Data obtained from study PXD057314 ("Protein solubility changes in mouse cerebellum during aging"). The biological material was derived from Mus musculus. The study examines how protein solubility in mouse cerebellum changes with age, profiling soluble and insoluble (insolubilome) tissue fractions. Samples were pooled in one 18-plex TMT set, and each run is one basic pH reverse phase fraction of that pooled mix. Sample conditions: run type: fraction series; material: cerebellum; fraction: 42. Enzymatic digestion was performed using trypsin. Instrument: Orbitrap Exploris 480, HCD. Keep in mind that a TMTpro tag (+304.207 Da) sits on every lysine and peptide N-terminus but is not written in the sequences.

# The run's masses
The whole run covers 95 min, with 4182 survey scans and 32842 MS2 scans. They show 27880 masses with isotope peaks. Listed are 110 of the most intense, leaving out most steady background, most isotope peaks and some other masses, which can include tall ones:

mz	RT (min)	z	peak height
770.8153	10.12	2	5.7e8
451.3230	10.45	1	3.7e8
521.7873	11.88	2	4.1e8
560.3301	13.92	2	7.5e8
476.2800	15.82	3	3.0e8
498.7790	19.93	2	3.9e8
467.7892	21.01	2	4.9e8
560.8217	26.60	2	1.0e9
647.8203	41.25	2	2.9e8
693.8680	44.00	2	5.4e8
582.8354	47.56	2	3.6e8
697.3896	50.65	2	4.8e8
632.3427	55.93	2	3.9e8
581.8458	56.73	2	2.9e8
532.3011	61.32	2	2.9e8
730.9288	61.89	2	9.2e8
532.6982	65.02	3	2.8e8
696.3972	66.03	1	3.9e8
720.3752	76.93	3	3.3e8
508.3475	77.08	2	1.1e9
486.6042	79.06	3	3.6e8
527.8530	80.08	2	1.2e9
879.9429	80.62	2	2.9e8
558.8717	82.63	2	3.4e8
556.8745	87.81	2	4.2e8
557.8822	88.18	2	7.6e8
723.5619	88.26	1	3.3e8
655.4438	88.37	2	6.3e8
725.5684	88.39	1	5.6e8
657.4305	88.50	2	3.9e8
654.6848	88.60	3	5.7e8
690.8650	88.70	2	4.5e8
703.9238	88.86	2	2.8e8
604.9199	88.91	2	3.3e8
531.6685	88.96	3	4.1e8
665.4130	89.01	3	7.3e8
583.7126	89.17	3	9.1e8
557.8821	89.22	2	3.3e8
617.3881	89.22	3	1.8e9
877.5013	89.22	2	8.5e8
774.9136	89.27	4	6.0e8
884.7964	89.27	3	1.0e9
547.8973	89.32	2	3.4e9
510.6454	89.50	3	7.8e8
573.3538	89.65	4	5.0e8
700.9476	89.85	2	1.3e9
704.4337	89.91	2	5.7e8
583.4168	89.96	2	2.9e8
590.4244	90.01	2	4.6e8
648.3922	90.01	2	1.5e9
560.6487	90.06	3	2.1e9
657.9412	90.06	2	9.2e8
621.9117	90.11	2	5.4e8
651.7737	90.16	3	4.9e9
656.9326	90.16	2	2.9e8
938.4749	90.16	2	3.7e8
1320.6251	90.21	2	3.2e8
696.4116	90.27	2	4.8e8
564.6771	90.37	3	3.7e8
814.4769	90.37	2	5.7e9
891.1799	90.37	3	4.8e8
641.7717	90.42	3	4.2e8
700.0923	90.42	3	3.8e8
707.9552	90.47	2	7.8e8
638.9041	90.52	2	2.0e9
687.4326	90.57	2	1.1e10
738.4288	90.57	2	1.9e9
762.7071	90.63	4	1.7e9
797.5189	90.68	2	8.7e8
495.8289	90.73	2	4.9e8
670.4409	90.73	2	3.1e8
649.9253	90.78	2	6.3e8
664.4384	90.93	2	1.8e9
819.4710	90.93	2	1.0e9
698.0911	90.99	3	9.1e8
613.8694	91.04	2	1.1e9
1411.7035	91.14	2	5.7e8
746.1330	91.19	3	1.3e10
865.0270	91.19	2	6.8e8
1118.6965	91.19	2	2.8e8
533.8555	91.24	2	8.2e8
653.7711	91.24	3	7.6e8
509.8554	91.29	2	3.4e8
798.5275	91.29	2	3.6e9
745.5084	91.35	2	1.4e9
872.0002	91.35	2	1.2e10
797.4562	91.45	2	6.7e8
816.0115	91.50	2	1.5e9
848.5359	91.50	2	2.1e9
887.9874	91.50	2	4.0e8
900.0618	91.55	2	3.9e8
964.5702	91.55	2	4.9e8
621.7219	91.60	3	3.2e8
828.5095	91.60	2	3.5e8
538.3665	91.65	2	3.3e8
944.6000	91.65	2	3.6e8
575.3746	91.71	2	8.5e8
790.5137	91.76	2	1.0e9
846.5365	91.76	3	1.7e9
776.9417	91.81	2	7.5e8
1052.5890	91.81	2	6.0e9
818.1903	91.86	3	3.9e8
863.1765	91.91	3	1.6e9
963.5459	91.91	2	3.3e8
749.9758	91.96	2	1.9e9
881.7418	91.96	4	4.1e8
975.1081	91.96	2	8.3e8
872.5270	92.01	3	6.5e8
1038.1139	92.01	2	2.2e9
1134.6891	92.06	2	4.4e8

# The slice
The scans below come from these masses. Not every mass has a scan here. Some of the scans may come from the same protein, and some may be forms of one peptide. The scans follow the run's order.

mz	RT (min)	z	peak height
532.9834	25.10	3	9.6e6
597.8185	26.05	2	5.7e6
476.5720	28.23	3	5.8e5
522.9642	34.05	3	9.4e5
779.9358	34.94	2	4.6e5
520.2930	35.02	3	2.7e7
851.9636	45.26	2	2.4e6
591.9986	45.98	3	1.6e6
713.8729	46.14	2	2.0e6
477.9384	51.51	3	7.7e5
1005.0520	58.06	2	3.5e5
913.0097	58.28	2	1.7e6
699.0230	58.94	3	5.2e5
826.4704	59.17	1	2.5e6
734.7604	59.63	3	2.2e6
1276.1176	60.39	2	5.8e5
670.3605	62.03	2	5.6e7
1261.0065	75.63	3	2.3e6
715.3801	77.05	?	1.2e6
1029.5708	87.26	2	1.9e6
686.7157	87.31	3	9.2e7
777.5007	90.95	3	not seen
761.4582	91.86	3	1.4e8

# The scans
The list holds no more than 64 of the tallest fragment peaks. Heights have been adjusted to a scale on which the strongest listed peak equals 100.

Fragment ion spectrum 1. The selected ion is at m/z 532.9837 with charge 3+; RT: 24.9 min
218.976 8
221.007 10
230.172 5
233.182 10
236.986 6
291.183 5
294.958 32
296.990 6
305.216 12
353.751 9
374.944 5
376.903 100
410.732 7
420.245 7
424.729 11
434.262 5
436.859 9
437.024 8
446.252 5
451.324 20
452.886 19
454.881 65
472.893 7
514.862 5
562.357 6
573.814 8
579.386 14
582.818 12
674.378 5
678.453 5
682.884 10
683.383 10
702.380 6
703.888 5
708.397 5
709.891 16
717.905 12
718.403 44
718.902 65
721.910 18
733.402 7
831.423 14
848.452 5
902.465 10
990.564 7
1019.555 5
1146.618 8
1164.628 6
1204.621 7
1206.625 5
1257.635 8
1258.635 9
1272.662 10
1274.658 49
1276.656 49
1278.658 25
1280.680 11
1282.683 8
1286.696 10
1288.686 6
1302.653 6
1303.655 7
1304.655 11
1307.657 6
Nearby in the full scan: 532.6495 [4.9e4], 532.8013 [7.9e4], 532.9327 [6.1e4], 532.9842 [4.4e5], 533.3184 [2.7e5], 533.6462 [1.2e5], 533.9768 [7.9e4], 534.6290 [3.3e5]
Matches:
1. EREEAVQK, probability 0.90
Annotated peaks:
305.216  cleaved tag
424.729  b4 2+
434.262  b1
451.324  y1
562.357  y2-NH3
573.814  b7 2+
579.386  y2
678.453  y3
702.380  b3-NH3
831.423  b4-NH3
848.452  b4
902.465  b5-NH3
1146.618  b7

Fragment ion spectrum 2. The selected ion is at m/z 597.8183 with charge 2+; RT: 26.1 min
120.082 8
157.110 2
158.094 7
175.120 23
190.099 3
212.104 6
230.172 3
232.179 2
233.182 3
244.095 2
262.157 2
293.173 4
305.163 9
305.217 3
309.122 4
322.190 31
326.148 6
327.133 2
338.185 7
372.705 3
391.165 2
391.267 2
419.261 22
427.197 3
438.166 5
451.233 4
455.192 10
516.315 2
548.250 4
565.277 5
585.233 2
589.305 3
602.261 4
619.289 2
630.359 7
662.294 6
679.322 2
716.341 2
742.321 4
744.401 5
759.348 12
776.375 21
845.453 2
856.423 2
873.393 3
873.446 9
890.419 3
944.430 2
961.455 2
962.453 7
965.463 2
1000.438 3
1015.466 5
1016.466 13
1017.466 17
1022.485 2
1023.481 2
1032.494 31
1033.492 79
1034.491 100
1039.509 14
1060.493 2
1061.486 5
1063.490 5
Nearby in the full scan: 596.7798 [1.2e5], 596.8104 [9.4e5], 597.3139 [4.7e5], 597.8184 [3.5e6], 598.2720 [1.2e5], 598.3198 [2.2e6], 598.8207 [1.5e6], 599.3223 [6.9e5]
Matches:
1. NPNNEFR, probability 0.99
Annotated peaks:
120.082  F immonium
157.110  y1-H2O
158.094  y1-NH3
175.120  y1
305.163  y2-NH3
305.217  cleaved tag
322.190  y2
326.148  internal PNN
391.165  internal NEF
391.267  a1
419.261  b1
451.233  y3
455.192  internal PNNE
516.315  b2
548.250  y4-NH3
565.277  y4
589.305  prec-NH3 2+
602.261  internal PNNEF
630.359  b3
662.294  y5-NH3
679.322  y5
744.401  b4
759.348  y6-NH3
776.375  y6
845.453  a5
856.423  b5-NH3
873.446  b5

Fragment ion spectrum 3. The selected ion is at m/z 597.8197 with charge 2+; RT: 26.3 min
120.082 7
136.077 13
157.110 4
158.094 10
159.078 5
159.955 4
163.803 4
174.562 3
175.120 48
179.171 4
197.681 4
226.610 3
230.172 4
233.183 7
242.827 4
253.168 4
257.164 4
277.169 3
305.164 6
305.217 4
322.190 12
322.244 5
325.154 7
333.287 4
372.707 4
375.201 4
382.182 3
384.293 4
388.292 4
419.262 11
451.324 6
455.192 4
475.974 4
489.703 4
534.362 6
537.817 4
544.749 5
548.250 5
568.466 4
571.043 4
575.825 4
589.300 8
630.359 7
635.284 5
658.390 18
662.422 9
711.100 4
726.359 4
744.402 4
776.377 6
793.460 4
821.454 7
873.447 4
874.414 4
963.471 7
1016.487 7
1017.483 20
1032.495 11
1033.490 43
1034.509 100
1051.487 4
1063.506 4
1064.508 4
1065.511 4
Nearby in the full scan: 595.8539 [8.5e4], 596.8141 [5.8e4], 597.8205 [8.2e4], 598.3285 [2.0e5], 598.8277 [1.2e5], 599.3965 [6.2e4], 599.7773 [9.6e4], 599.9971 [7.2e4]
The same precursor as scan 2 and at about the same time. Shared peaks include scan 2's b1, b3, b4, b5, y1, y2 and y6.
Matches:
1. NPNNEFR, probability 0.98
Annotated peaks:
120.082  F immonium
157.110  y1-H2O
158.094  y1-NH3
175.120  y1
305.164  y2-NH3
305.217  cleaved tag
322.190  y2
419.262  b1
455.192  internal PNNE
548.250  y4-NH3
589.300  prec-NH3 2+
630.359  b3
744.402  b4
776.377  y6
873.447  b5

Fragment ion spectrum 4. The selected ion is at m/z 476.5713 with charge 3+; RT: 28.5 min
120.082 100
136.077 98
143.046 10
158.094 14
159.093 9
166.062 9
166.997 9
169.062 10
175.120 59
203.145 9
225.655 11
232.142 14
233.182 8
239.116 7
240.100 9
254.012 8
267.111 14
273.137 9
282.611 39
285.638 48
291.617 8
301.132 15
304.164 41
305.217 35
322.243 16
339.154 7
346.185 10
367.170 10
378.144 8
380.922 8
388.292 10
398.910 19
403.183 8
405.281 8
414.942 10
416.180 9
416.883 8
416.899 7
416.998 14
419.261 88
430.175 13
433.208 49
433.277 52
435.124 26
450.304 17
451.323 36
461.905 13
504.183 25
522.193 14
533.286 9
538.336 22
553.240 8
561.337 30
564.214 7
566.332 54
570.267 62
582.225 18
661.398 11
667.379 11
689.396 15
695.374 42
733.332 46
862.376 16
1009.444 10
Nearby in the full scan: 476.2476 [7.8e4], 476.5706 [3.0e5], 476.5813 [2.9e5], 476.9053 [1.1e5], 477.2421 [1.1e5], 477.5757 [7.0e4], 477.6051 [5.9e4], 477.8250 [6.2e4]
Matches:
1. NFEYHEER, probability 0.99
Annotated peaks:
120.082  F immonium
136.077  Y immonium
158.094  y1-NH3
175.120  y1
239.116  internal HE-CO
267.111  internal HE
273.137  internal YH-CO
285.638  y4 2+
301.132  internal YH
304.164  y2
305.217  cleaved tag
367.170  y5 2+
416.180  y3-NH3
419.261  b1
430.175  internal EYH
433.208  y3
538.336  a2
553.240  y4-NH3
566.332  b2
570.267  y4
667.379  a3
695.374  b3
733.332  y5
862.376  y6
1009.444  y7

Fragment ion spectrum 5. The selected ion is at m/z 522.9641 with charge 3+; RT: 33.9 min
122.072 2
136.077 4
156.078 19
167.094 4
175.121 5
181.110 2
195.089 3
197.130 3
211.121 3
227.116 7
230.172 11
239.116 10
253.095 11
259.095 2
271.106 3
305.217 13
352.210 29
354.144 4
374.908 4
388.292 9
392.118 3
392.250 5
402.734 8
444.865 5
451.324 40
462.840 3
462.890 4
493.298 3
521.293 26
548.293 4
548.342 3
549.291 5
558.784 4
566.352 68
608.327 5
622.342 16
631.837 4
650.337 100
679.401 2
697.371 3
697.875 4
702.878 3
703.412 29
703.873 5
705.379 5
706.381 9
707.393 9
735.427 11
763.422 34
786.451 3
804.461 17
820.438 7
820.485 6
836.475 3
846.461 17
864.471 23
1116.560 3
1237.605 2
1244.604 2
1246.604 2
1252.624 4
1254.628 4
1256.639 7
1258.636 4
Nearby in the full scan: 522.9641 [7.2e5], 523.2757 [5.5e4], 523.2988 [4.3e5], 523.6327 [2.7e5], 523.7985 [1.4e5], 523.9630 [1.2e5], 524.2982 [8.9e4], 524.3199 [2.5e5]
Matches:
1. SEEITHDK, probability 0.99
Annotated peaks:
211.121  internal TH-CO
239.116  internal TH
253.095  internal HD
259.095  internal EE
305.217  cleaved tag
352.210  y3 2+
354.144  internal THD
392.250  b1
402.734  y4 2+
451.324  y1
493.298  a2
521.293  b2
548.342  y2-H2O
558.784  b7 2+
566.352  y2
622.342  a3
650.337  b3
703.412  y3
735.427  a4
763.422  b4
786.451  y4-H2O
804.461  y4
836.475  a5
846.461  b5-H2O
864.471  b5
1116.560  b7

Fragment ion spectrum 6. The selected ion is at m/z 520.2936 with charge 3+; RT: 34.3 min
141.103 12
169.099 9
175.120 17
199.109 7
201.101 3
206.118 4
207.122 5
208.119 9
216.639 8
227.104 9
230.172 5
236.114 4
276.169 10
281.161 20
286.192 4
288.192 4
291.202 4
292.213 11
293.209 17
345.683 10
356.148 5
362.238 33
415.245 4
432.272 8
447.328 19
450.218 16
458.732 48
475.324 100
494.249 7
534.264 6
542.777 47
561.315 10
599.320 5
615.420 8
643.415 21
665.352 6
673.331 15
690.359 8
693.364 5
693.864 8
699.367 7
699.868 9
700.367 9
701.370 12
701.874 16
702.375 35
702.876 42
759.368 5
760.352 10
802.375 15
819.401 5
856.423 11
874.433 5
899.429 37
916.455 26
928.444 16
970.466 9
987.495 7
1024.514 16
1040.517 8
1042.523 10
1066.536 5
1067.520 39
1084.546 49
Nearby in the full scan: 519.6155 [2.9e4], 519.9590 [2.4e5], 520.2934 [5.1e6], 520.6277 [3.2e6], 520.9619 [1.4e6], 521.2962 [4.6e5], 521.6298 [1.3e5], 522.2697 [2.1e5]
Matches:
1. GIPAPEEERTR, probability 0.99
Annotated peaks:
141.103  internal PA-CO
169.099  internal PA
175.120  y1
199.109  internal PE-CO
216.639  y3 2+
227.104  internal PE
276.169  y2
281.161  y4 2+
345.683  y5 2+
356.148  internal PEE
362.238  b1
415.245  y3-NH3
432.272  y3
447.328  a2
450.218  y7-NH3 2+
458.732  y7 2+
475.324  b2
494.249  y8 2+
534.264  y9-NH3 2+
542.777  y9 2+
561.315  y4
599.320  y10 2+
615.420  a4
643.415  b4
673.331  y5-NH3
690.359  y5
802.375  y6-NH3
819.401  y6
899.429  y7-NH3
916.455  y7
970.466  y8-NH3
987.495  y8
1066.536  y9-H2O
1067.520  y9-NH3
1084.546  y9

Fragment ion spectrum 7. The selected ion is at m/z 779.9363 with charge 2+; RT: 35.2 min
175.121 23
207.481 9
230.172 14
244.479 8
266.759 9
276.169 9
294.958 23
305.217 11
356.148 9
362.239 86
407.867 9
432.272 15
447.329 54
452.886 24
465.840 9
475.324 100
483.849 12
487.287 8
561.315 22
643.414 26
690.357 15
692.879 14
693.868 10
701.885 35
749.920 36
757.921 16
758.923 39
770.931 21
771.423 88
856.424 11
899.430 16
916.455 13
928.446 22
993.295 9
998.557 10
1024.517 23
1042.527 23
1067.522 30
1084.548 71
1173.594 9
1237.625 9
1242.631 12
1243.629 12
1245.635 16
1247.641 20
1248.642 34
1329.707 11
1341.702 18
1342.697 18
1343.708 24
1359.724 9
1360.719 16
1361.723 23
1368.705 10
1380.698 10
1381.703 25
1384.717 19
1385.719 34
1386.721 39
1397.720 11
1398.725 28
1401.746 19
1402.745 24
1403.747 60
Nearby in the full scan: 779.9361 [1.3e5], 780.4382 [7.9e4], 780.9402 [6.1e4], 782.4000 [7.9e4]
Same neutral mass as scan 6, at another charge. Recurring here: that scan's b4, y1, y2, y3, y4, y5, y7 and y9.
Matches:
1. GIPAPEEERTR, probability 0.99
Annotated peaks:
175.121  y1
276.169  y2
305.217  cleaved tag
356.148  internal PEE
362.239  b1
432.272  y3
447.329  a2
475.324  b2
561.315  y4
643.414  b4
690.357  y5
692.879  b10 2+
770.931  prec-H2O 2+
771.423  prec-NH3 2+
899.430  y7-NH3
916.455  y7
998.557  b7
1067.522  y9-NH3
1084.548  y9

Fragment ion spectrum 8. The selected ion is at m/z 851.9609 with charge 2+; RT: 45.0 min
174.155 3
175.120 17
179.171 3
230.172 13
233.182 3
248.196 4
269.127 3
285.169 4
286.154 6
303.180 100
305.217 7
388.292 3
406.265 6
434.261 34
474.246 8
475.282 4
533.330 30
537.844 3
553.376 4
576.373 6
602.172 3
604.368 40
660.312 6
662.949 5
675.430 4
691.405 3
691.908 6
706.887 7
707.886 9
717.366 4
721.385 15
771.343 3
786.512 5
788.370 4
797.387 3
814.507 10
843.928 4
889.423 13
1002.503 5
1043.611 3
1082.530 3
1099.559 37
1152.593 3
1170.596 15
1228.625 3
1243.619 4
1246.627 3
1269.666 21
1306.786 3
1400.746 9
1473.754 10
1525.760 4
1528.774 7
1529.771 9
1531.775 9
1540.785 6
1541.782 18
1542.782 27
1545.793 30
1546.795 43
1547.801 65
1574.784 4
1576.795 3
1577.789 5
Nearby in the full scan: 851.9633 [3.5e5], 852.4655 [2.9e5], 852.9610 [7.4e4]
Matches:
1. EVAPITQGQGDQR, probability 0.99
Annotated peaks:
175.120  y1
285.169  y2-H2O
286.154  y2-NH3
303.180  y2
305.217  cleaved tag
406.265  a1
434.261  b1
533.330  b2
576.373  a3
604.368  b3
660.312  y6
771.343  y7-NH3
786.512  a5
788.370  y7
814.507  b5
889.423  y8
1002.503  y9
1043.611  b7
1082.530  y10-NH3
1099.559  y10
1152.593  y11-H2O
1170.596  y11
1269.666  y12
1400.746  b11

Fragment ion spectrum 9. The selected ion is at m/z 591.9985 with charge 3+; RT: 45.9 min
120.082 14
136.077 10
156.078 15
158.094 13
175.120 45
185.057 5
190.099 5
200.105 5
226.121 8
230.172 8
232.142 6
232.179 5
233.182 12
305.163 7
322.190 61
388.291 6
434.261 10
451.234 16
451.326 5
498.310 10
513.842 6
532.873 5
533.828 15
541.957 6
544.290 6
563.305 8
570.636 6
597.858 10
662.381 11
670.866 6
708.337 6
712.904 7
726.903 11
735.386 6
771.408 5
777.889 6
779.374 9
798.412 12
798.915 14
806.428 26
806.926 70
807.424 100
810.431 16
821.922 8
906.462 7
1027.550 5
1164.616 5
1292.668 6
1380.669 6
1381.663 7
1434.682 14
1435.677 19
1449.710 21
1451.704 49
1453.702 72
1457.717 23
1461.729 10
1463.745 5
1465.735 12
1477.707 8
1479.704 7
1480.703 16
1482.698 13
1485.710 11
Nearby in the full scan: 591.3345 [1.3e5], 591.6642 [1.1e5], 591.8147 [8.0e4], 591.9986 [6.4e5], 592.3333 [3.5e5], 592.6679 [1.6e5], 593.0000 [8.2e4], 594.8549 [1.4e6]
Matches:
1. EEKAQEEFR, probability 0.99
Annotated peaks:
120.082  F immonium
158.094  y1-NH3
175.120  y1
226.121  y3 2+
305.163  y2-NH3
322.190  y2
434.261  b1
451.234  y3
498.310  b3 2+
533.828  b4 2+
563.305  b2
597.858  b5 2+
662.381  b6 2+
670.866  y8 2+
708.337  y5
726.903  b7 2+
779.374  y6

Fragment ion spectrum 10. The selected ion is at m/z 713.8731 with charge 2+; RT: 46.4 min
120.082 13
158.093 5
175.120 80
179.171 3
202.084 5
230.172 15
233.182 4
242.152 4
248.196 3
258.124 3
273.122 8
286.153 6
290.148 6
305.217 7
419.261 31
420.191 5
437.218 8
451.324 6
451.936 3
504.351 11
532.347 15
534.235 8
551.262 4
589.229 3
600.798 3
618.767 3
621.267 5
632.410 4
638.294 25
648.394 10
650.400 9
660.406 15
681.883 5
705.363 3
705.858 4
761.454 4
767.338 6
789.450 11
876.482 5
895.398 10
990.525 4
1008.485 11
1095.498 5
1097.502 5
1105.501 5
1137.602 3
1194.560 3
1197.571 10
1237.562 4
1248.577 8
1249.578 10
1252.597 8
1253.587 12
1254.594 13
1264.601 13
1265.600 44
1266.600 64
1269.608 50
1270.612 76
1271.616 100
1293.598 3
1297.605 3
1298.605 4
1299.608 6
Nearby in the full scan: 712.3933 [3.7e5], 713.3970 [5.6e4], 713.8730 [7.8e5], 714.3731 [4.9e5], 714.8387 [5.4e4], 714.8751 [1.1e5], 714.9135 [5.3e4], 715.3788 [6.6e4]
Matches:
1. NIQESNFDR, probability 0.99
Annotated peaks:
120.082  F immonium
158.093  y1-NH3
175.120  y1
273.122  y2-NH3
290.148  y2
305.217  cleaved tag
419.261  b1
420.191  y3-NH3
437.218  y3
504.351  a2
532.347  b2
534.235  y4-NH3
551.262  y4
621.267  y5-NH3
632.410  a3
638.294  y5
660.406  b3
705.363  prec-NH3 2+
705.858  prec-NH3 2+ isotope
761.454  a4
767.338  y6
789.450  b4
876.482  b5
895.398  y7
990.525  b6
1008.485  y8
1137.602  b7

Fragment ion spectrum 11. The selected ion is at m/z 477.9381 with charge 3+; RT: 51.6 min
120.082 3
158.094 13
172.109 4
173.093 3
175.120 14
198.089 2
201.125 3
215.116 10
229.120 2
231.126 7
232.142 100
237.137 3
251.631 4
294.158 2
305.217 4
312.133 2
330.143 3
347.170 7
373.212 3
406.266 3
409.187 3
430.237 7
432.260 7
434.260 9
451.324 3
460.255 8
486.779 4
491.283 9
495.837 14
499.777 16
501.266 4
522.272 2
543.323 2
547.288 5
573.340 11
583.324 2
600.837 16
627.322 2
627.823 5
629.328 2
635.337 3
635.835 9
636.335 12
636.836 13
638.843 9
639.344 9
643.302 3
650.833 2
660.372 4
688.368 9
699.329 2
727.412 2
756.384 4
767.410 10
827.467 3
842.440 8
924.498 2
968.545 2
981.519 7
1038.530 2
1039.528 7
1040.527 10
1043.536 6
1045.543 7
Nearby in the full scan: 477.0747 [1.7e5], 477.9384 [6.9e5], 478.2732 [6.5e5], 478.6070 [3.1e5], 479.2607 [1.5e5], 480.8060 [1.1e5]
Matches:
1. EGPRDILDGR, probability 0.99
Annotated peaks:
158.094  y1-NH3
175.120  y1
201.125  internal DI-CO
215.116  y2-NH3
229.120  internal DI
232.142  y2
305.217  cleaved tag
330.143  y3-NH3
347.170  y3
406.266  a1
430.237  b5 2+
434.260  b1
460.255  y4
486.779  b6 2+
491.283  b2
499.777  y9 2+
543.323  b7 2+
573.340  y5
600.837  b8 2+
688.368  y6
727.412  b4-NH3
842.440  b5-NH3
924.498  y8-NH3
981.519  y9-NH3

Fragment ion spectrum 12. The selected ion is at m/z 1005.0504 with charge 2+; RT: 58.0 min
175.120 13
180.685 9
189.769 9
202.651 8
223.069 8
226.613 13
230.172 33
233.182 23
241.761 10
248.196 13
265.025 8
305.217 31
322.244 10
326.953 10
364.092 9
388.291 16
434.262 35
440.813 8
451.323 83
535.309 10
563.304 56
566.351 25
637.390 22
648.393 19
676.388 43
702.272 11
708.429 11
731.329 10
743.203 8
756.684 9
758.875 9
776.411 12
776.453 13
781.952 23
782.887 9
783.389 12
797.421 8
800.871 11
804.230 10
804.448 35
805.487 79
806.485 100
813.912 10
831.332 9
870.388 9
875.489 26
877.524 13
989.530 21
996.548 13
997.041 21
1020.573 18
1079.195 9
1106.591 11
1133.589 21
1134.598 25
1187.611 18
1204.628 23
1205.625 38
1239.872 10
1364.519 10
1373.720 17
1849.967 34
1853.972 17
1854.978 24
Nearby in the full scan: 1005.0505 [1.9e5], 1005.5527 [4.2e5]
Matches:
1. EELQANGSAPAADK, probability 0.99
Annotated peaks:
305.217  cleaved tag
434.262  b1
451.323  y1
535.309  a2
563.304  b2
566.351  y2
637.390  y3
648.393  a3
676.388  b3
708.429  y4
776.453  a4
804.448  b4
805.487  y5
875.489  b5
989.530  b6
996.548  prec-NH3 2+
1020.573  y8
1133.589  b8
1134.598  b8 isotope
1187.611  b9-NH3
1204.628  b9

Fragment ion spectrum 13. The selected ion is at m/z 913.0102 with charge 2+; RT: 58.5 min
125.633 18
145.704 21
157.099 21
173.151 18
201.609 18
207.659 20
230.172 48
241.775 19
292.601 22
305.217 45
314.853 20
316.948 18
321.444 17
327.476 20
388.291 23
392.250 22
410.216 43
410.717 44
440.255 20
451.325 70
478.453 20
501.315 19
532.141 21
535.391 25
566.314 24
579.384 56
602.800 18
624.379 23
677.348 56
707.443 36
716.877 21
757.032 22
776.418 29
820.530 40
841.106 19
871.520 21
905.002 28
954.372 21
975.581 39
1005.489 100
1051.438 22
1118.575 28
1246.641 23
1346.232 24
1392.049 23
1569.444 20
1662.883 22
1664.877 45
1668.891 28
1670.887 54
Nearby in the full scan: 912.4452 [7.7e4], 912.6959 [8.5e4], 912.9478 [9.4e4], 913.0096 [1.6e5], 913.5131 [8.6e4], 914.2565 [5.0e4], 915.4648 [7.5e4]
Matches:
1. GGEEVNDLQQK, probability 0.99
Annotated peaks:
305.217  cleaved tag
451.325  y1
579.384  y2
677.348  b4
707.443  y3
776.418  b5
820.530  y4
1005.489  b7
1118.575  b8
1246.641  b9

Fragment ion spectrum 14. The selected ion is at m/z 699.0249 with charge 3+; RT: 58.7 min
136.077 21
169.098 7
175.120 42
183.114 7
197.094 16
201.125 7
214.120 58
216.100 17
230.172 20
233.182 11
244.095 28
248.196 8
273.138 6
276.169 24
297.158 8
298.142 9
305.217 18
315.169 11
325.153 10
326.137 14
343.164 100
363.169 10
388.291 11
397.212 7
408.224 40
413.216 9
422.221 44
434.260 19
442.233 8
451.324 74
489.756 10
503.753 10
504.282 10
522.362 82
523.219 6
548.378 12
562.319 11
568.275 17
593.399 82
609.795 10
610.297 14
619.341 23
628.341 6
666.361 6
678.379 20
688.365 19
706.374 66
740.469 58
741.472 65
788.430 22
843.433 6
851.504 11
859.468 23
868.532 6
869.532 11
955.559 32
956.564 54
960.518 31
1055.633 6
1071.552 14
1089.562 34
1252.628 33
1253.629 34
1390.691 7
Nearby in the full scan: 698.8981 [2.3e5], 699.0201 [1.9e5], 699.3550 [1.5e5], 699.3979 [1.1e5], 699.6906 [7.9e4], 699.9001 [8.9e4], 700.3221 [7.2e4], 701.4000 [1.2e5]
Matches:
1. EQGSHYETAGNLLSER, probability 0.99
Annotated peaks:
136.077  Y immonium
175.120  y1
305.217  cleaved tag
413.216  b5-H2O 2+
422.221  b5 2+
434.260  b1
503.753  b6 2+
504.282  y4
562.319  b2
568.275  b7 2+
609.795  b8-H2O 2+
610.297  b8-H2O 2+ isotope
619.341  b3
678.379  a4
688.365  b4-H2O
706.374  b4
788.430  y7
843.433  b5
859.468  y8
960.518  y9
1071.552  y10-H2O
1089.562  y10
1252.628  y11
1253.629  y11 isotope

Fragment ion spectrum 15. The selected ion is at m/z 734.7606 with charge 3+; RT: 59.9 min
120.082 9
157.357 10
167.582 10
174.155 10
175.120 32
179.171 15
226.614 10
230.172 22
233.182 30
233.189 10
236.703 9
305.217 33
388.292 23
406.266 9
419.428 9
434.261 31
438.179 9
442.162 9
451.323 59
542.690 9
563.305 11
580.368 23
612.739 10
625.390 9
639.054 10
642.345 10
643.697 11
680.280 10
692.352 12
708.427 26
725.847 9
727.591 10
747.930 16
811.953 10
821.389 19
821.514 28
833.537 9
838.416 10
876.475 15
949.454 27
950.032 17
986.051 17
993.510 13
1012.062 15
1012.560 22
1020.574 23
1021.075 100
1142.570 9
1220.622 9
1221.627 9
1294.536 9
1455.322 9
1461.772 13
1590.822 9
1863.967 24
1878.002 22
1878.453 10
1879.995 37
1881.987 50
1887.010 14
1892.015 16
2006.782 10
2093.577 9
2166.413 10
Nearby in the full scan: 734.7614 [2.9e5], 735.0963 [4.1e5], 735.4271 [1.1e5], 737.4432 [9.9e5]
Matches:
1. EEEEQKLQEK, probability 0.99
Annotated peaks:
305.217  cleaved tag
406.266  a1
434.261  b1
451.323  y1
563.305  b2
580.368  y2
692.352  b3
708.427  y3
747.930  b7 2+
811.953  b8 2+
821.389  b4
821.514  y4
876.475  b9 2+
949.454  b5

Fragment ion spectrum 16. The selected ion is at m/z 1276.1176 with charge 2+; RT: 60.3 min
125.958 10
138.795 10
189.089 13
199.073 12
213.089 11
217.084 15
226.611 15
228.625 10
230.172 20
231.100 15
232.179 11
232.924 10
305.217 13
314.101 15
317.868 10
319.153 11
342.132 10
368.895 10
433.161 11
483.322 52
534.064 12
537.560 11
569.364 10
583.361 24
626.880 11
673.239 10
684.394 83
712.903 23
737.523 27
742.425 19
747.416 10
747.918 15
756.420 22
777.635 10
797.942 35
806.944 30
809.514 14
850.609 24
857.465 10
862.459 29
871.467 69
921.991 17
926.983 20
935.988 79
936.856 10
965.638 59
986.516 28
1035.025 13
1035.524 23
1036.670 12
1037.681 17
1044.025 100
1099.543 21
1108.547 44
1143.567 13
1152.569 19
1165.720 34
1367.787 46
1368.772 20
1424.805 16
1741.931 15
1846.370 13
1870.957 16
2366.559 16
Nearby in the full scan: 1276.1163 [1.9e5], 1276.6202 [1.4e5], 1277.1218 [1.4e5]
Matches:
1. KLDAESDGSTEETDESET, probability 0.99
Annotated peaks:
189.089  internal ST
199.073  internal ES-H2O
217.084  internal ES
231.100  y2-H2O
305.217  cleaved tag
433.161  internal TDES
737.523  b1
747.416  b9-H2O 2+
747.918  b9-H2O 2+ isotope
756.420  b9 2+
797.942  b10-H2O 2+
806.944  b10 2+
850.609  b2
862.459  b11-H2O 2+
871.467  b11 2+
926.983  b12-H2O 2+
935.988  b12 2+
965.638  b3
986.516  b13 2+
1035.025  b14-H2O 2+
1035.524  b14-NH3 2+
1036.670  b4
1044.025  b14 2+
1099.543  b15-H2O 2+
1108.547  b15 2+
1165.720  b5
1367.787  b7
1424.805  b8
1741.931  b11
1870.957  b12

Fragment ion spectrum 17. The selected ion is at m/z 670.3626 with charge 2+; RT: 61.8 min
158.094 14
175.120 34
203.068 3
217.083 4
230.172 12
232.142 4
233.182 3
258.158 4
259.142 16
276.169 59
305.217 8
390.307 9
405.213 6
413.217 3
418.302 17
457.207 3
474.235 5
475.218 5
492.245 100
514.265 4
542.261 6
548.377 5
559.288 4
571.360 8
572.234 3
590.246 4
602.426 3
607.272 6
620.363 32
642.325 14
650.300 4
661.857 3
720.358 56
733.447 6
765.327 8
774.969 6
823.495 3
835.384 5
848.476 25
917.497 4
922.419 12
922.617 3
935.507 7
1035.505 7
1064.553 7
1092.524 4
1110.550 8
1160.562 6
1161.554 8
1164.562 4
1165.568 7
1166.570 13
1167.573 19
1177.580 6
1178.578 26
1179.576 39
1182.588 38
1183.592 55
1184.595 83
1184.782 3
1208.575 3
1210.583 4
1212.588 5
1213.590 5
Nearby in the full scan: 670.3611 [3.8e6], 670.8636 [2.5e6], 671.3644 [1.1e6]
Matches:
1. LSDLDSETR, probability 0.99
Annotated peaks:
158.094  y1-NH3
175.120  y1
203.068  internal SD
217.083  internal SE
258.158  y2-H2O
259.142  y2-NH3
276.169  y2
305.217  cleaved tag
390.307  a1
405.213  y3
418.302  b1
474.235  y4-H2O
475.218  y4-NH3
492.245  y4
590.246  y5-NH3
607.272  y5
620.363  b3
720.358  y6
733.447  b4
835.384  y7
848.476  b5
917.497  b6-H2O
922.419  y8
935.507  b6
1064.553  b7

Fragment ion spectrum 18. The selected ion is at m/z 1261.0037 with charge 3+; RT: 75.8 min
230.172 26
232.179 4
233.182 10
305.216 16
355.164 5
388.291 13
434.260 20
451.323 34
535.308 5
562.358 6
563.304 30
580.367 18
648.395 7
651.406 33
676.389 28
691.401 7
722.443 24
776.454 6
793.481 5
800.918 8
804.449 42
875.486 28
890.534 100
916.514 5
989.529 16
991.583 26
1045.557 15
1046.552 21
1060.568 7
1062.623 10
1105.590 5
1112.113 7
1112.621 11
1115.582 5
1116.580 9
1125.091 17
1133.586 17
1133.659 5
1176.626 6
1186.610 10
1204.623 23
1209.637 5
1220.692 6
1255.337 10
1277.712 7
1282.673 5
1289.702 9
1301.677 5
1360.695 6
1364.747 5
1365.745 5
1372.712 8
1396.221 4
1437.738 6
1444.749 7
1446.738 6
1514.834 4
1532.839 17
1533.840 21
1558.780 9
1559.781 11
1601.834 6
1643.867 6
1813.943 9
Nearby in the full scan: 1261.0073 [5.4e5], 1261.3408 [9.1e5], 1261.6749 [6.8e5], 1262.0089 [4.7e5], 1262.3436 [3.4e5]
Relative to scan 12, the neutral mass is about 1771.90 Da heavier. The peaks in common include scan 12's b2, b3, b4, b5, b6, b8, b9 and y1.
Matches:
1. EELQANGSAPAADKEEPASGSAATPAAAEK, probability 0.99
Annotated peaks:
305.216  cleaved tag
355.164  internal PAAD
434.260  b1
451.323  y1
535.308  a2
562.358  y2-H2O
563.304  b2
580.367  y2
648.395  a3
651.406  y3
676.389  b3
691.401  internal KEE
722.443  y4
776.454  y5-NH3
793.481  y5
804.449  b4
875.486  b5
890.534  y6
916.514  internal PAADKE
989.529  b6
991.583  y7
1046.552  b7
1060.568  b15 2+
1062.623  y8
1105.590  a8
1112.113  y17 2+
1112.621  y17 2+ isotope
1115.582  b8-H2O
1116.580  b16-NH3 2+
1125.091  b16 2+
1133.586  b8
1133.659  y9
1176.626  a9
1186.610  b9-H2O
1204.623  b9
1220.692  y10
1255.337  prec-NH3 3+
1277.712  y11
1301.677  b10
1364.747  y12
1365.745  y12 isotope
1372.712  b11
1437.738  b24-NH3 2+
1444.749  y25-H2O 2+
1514.834  y14-H2O
1532.839  y14
1533.840  y14 isotope
1558.780  b13
1559.781  b13 isotope
1643.867  y15-H2O

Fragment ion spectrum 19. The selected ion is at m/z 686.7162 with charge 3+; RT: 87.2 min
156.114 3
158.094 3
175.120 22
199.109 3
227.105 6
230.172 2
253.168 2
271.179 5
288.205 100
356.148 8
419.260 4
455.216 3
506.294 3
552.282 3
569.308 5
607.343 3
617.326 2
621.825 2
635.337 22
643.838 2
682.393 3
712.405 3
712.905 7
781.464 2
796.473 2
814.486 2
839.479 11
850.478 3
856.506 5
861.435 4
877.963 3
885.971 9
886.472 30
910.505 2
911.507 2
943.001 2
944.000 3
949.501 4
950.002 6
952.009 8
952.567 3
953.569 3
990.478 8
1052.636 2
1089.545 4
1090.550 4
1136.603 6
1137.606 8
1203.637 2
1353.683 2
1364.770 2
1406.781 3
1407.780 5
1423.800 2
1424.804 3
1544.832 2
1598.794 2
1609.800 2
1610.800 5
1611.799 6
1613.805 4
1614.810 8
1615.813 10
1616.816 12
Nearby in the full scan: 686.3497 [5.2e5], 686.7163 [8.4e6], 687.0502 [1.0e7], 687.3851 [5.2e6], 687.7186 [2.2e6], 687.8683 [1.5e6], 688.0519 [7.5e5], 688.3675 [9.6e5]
Matches:
1. NSEPEEVIPSRLDIR, probability 0.99
Annotated peaks:
158.094  y1-NH3
175.120  y1
199.109  internal EP-CO
227.105  internal EP
271.179  y2-NH3
288.205  y2
356.148  internal EPE
419.260  b1
455.216  internal PEEV
506.294  b2
569.308  internal PSRLD
607.343  a3
617.326  b3-H2O
635.337  b3
682.393  internal PSRLDI
712.405  y12 2+
839.479  y7-NH3
856.506  y7
861.435  b5
885.971  b13 2+
952.567  y8-NH3
953.569  y8-NH3 isotope
990.478  b6
1089.545  b7
1090.550  b7 isotope
1406.781  y12-NH3
1407.780  y12-NH3 isotope
1423.800  y12

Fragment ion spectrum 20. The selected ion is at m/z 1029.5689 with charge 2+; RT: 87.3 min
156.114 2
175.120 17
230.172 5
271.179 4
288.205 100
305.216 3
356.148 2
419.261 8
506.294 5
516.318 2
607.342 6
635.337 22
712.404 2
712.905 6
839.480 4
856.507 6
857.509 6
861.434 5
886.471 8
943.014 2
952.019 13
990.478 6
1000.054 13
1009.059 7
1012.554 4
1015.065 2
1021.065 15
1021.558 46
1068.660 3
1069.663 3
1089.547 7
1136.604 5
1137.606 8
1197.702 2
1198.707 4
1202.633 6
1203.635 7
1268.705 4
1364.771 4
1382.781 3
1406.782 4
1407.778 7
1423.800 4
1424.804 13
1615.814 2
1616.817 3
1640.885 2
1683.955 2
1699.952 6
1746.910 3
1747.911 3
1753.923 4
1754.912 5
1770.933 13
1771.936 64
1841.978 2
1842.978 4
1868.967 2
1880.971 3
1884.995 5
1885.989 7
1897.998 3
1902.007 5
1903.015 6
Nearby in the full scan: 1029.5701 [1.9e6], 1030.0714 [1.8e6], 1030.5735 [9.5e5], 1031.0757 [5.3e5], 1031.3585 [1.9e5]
Same neutral mass as scan 19, at another charge and at about the same time. Recurring here: that scan's b5, b6, b7, y1, y2, y7, y12 and y12 2+.
Matches:
1. NSEPEEVIPSRLDIR, probability 0.99
Annotated peaks:
175.120  y1
271.179  y2-NH3
288.205  y2
305.216  cleaved tag
356.148  internal EPE
419.261  b1
506.294  b2
516.318  y4
607.342  a3
635.337  b3
712.404  y12 2+
839.480  y7-NH3
856.507  y7
857.509  y7 isotope
861.434  b5
990.478  b6
1021.065  prec-NH3 2+
1068.660  y9
1069.663  y9 isotope
1089.547  b7
1197.702  y10
1202.633  b8
1203.635  b8 isotope
1406.782  y12-NH3
1407.778  y12-NH3 isotope
1423.800  y12
1770.933  b13

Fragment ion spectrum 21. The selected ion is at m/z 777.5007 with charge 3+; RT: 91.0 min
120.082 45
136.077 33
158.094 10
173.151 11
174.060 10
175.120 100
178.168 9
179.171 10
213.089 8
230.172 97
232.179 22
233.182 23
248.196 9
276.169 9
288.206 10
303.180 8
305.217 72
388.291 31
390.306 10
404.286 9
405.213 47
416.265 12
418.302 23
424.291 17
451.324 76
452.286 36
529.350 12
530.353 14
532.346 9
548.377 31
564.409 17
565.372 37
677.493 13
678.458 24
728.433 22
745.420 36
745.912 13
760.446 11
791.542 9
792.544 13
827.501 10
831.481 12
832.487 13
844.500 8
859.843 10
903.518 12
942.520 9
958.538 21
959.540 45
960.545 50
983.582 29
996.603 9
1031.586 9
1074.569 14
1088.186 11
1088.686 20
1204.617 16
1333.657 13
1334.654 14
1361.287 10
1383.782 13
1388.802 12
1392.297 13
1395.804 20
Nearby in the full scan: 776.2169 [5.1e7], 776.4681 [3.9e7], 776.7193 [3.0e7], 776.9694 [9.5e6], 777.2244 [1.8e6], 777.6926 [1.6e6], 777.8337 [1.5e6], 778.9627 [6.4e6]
Matches:
1. FLSQKQDVVLIK, probability 0.99
Annotated peaks:
120.082  F immonium
305.217  cleaved tag
424.291  a1
451.324  y1
452.286  b1
564.409  y2
565.372  b2
677.493  y3
728.433  b7 2+
827.501  b9 2+

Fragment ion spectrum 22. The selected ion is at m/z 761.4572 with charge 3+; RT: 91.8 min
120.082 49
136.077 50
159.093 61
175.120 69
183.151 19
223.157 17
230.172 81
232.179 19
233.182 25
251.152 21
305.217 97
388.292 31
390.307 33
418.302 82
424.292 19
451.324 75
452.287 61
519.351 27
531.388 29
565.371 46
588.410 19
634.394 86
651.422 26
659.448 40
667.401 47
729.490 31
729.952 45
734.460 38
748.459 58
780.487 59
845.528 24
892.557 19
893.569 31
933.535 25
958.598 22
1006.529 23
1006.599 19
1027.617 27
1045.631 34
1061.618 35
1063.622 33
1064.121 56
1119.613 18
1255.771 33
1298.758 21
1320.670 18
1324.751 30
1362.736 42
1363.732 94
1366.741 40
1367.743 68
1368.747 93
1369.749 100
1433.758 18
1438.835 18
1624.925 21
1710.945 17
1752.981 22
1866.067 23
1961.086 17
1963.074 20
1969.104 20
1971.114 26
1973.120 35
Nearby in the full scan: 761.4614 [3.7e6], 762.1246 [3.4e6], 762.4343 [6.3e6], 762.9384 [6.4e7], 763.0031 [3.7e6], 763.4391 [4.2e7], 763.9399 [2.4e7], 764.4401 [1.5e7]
Matches:
1. ILGAWLAEETSSLRK, probability 0.99
Annotated peaks:
159.093  W immonium
305.217  cleaved tag
390.307  a1
418.302  b1
451.324  y1
531.388  b2
588.410  b3
659.448  b4
845.528  b5
1324.751  y9

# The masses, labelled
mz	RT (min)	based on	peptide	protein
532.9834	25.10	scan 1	EREEAVQK	Zrsr2-ps1 (or a close relative)
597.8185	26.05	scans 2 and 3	NPNNEFR	Zrsr2-ps1
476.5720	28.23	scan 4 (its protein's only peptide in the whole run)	NFEYHEER	Bclaf3 (rests on one peptide)
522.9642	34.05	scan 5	SEEITHDK	Ubr1
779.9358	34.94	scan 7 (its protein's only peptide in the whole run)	GIPAPEEERTR	Ahsa1 (rests on one peptide)
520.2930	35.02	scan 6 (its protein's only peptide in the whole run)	GIPAPEEERTR	Ahsa1 (rests on one peptide)
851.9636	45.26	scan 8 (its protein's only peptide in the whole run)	EVAPITQGQGDQR	Plxna1 (rests on one peptide)
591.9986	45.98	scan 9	EEKAQEEFR	Zrsr2-ps1 (or a close relative)
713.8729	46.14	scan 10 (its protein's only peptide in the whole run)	NIQESNFDR	Tmed5 (rests on one peptide)
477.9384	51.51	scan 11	EGPRDILDGR	Wiz
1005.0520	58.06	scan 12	EELQANGSAPAADK	Marcks
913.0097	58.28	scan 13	GGEEVNDLQQK	Wiz
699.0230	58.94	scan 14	EQGSHYETAGNLLSER	Macf1
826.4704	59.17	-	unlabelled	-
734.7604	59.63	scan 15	EEEEQKLQEK	Zrsr2-ps1
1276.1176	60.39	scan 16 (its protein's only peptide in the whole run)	KLDAESDGSTEETDESET	Cstpp1 (rests on one peptide)
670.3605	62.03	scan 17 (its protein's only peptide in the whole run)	LSDLDSETR	Nudc (rests on one peptide)
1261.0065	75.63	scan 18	EELQANGSAPAADKEEPASGSAATPAAAEK	Marcks
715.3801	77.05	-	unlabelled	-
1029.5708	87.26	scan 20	NSEPEEVIPSRLDIR	Yars1
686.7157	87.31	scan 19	NSEPEEVIPSRLDIR	Yars1
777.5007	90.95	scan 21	FLSQKQDVVLIK	Macf1
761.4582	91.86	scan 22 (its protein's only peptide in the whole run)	ILGAWLAEETSSLRK	Ncdn (rests on one peptide)

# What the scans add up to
- Scans 1, 2, 3, 9 and 15: 4 peptides of U2 small nuclear ribonucleoprotein auxiliary factor 35 kDa subunit-related protein 2-like (Zrsr2-ps1, Q64707). These scans cover residues 75-83, 116-125, 127-134 and 325-331 of its 428 residues. 2 of the peptides could also come from a close relative.
- Scans 11 and 13: 2 peptides of Protein Wiz (Wiz, O88286). These scans cover residues 49-58 and 1583-1593 of its 1684 residues.
- Scans 12 and 18: 2 peptides of Myristoylated alanine-rich C-kinase substrate (Marcks, P26645). These scans cover residues 56-85 of its 309 residues.
- Scans 14 and 21: 2 peptides of Microtubule-actin cross-linking factor 1, isoforms 1/2/3/4 (Macf1, Q9QXZ0). These scans cover residues 2925-2940 and 6467-6478 of its 7354 residues.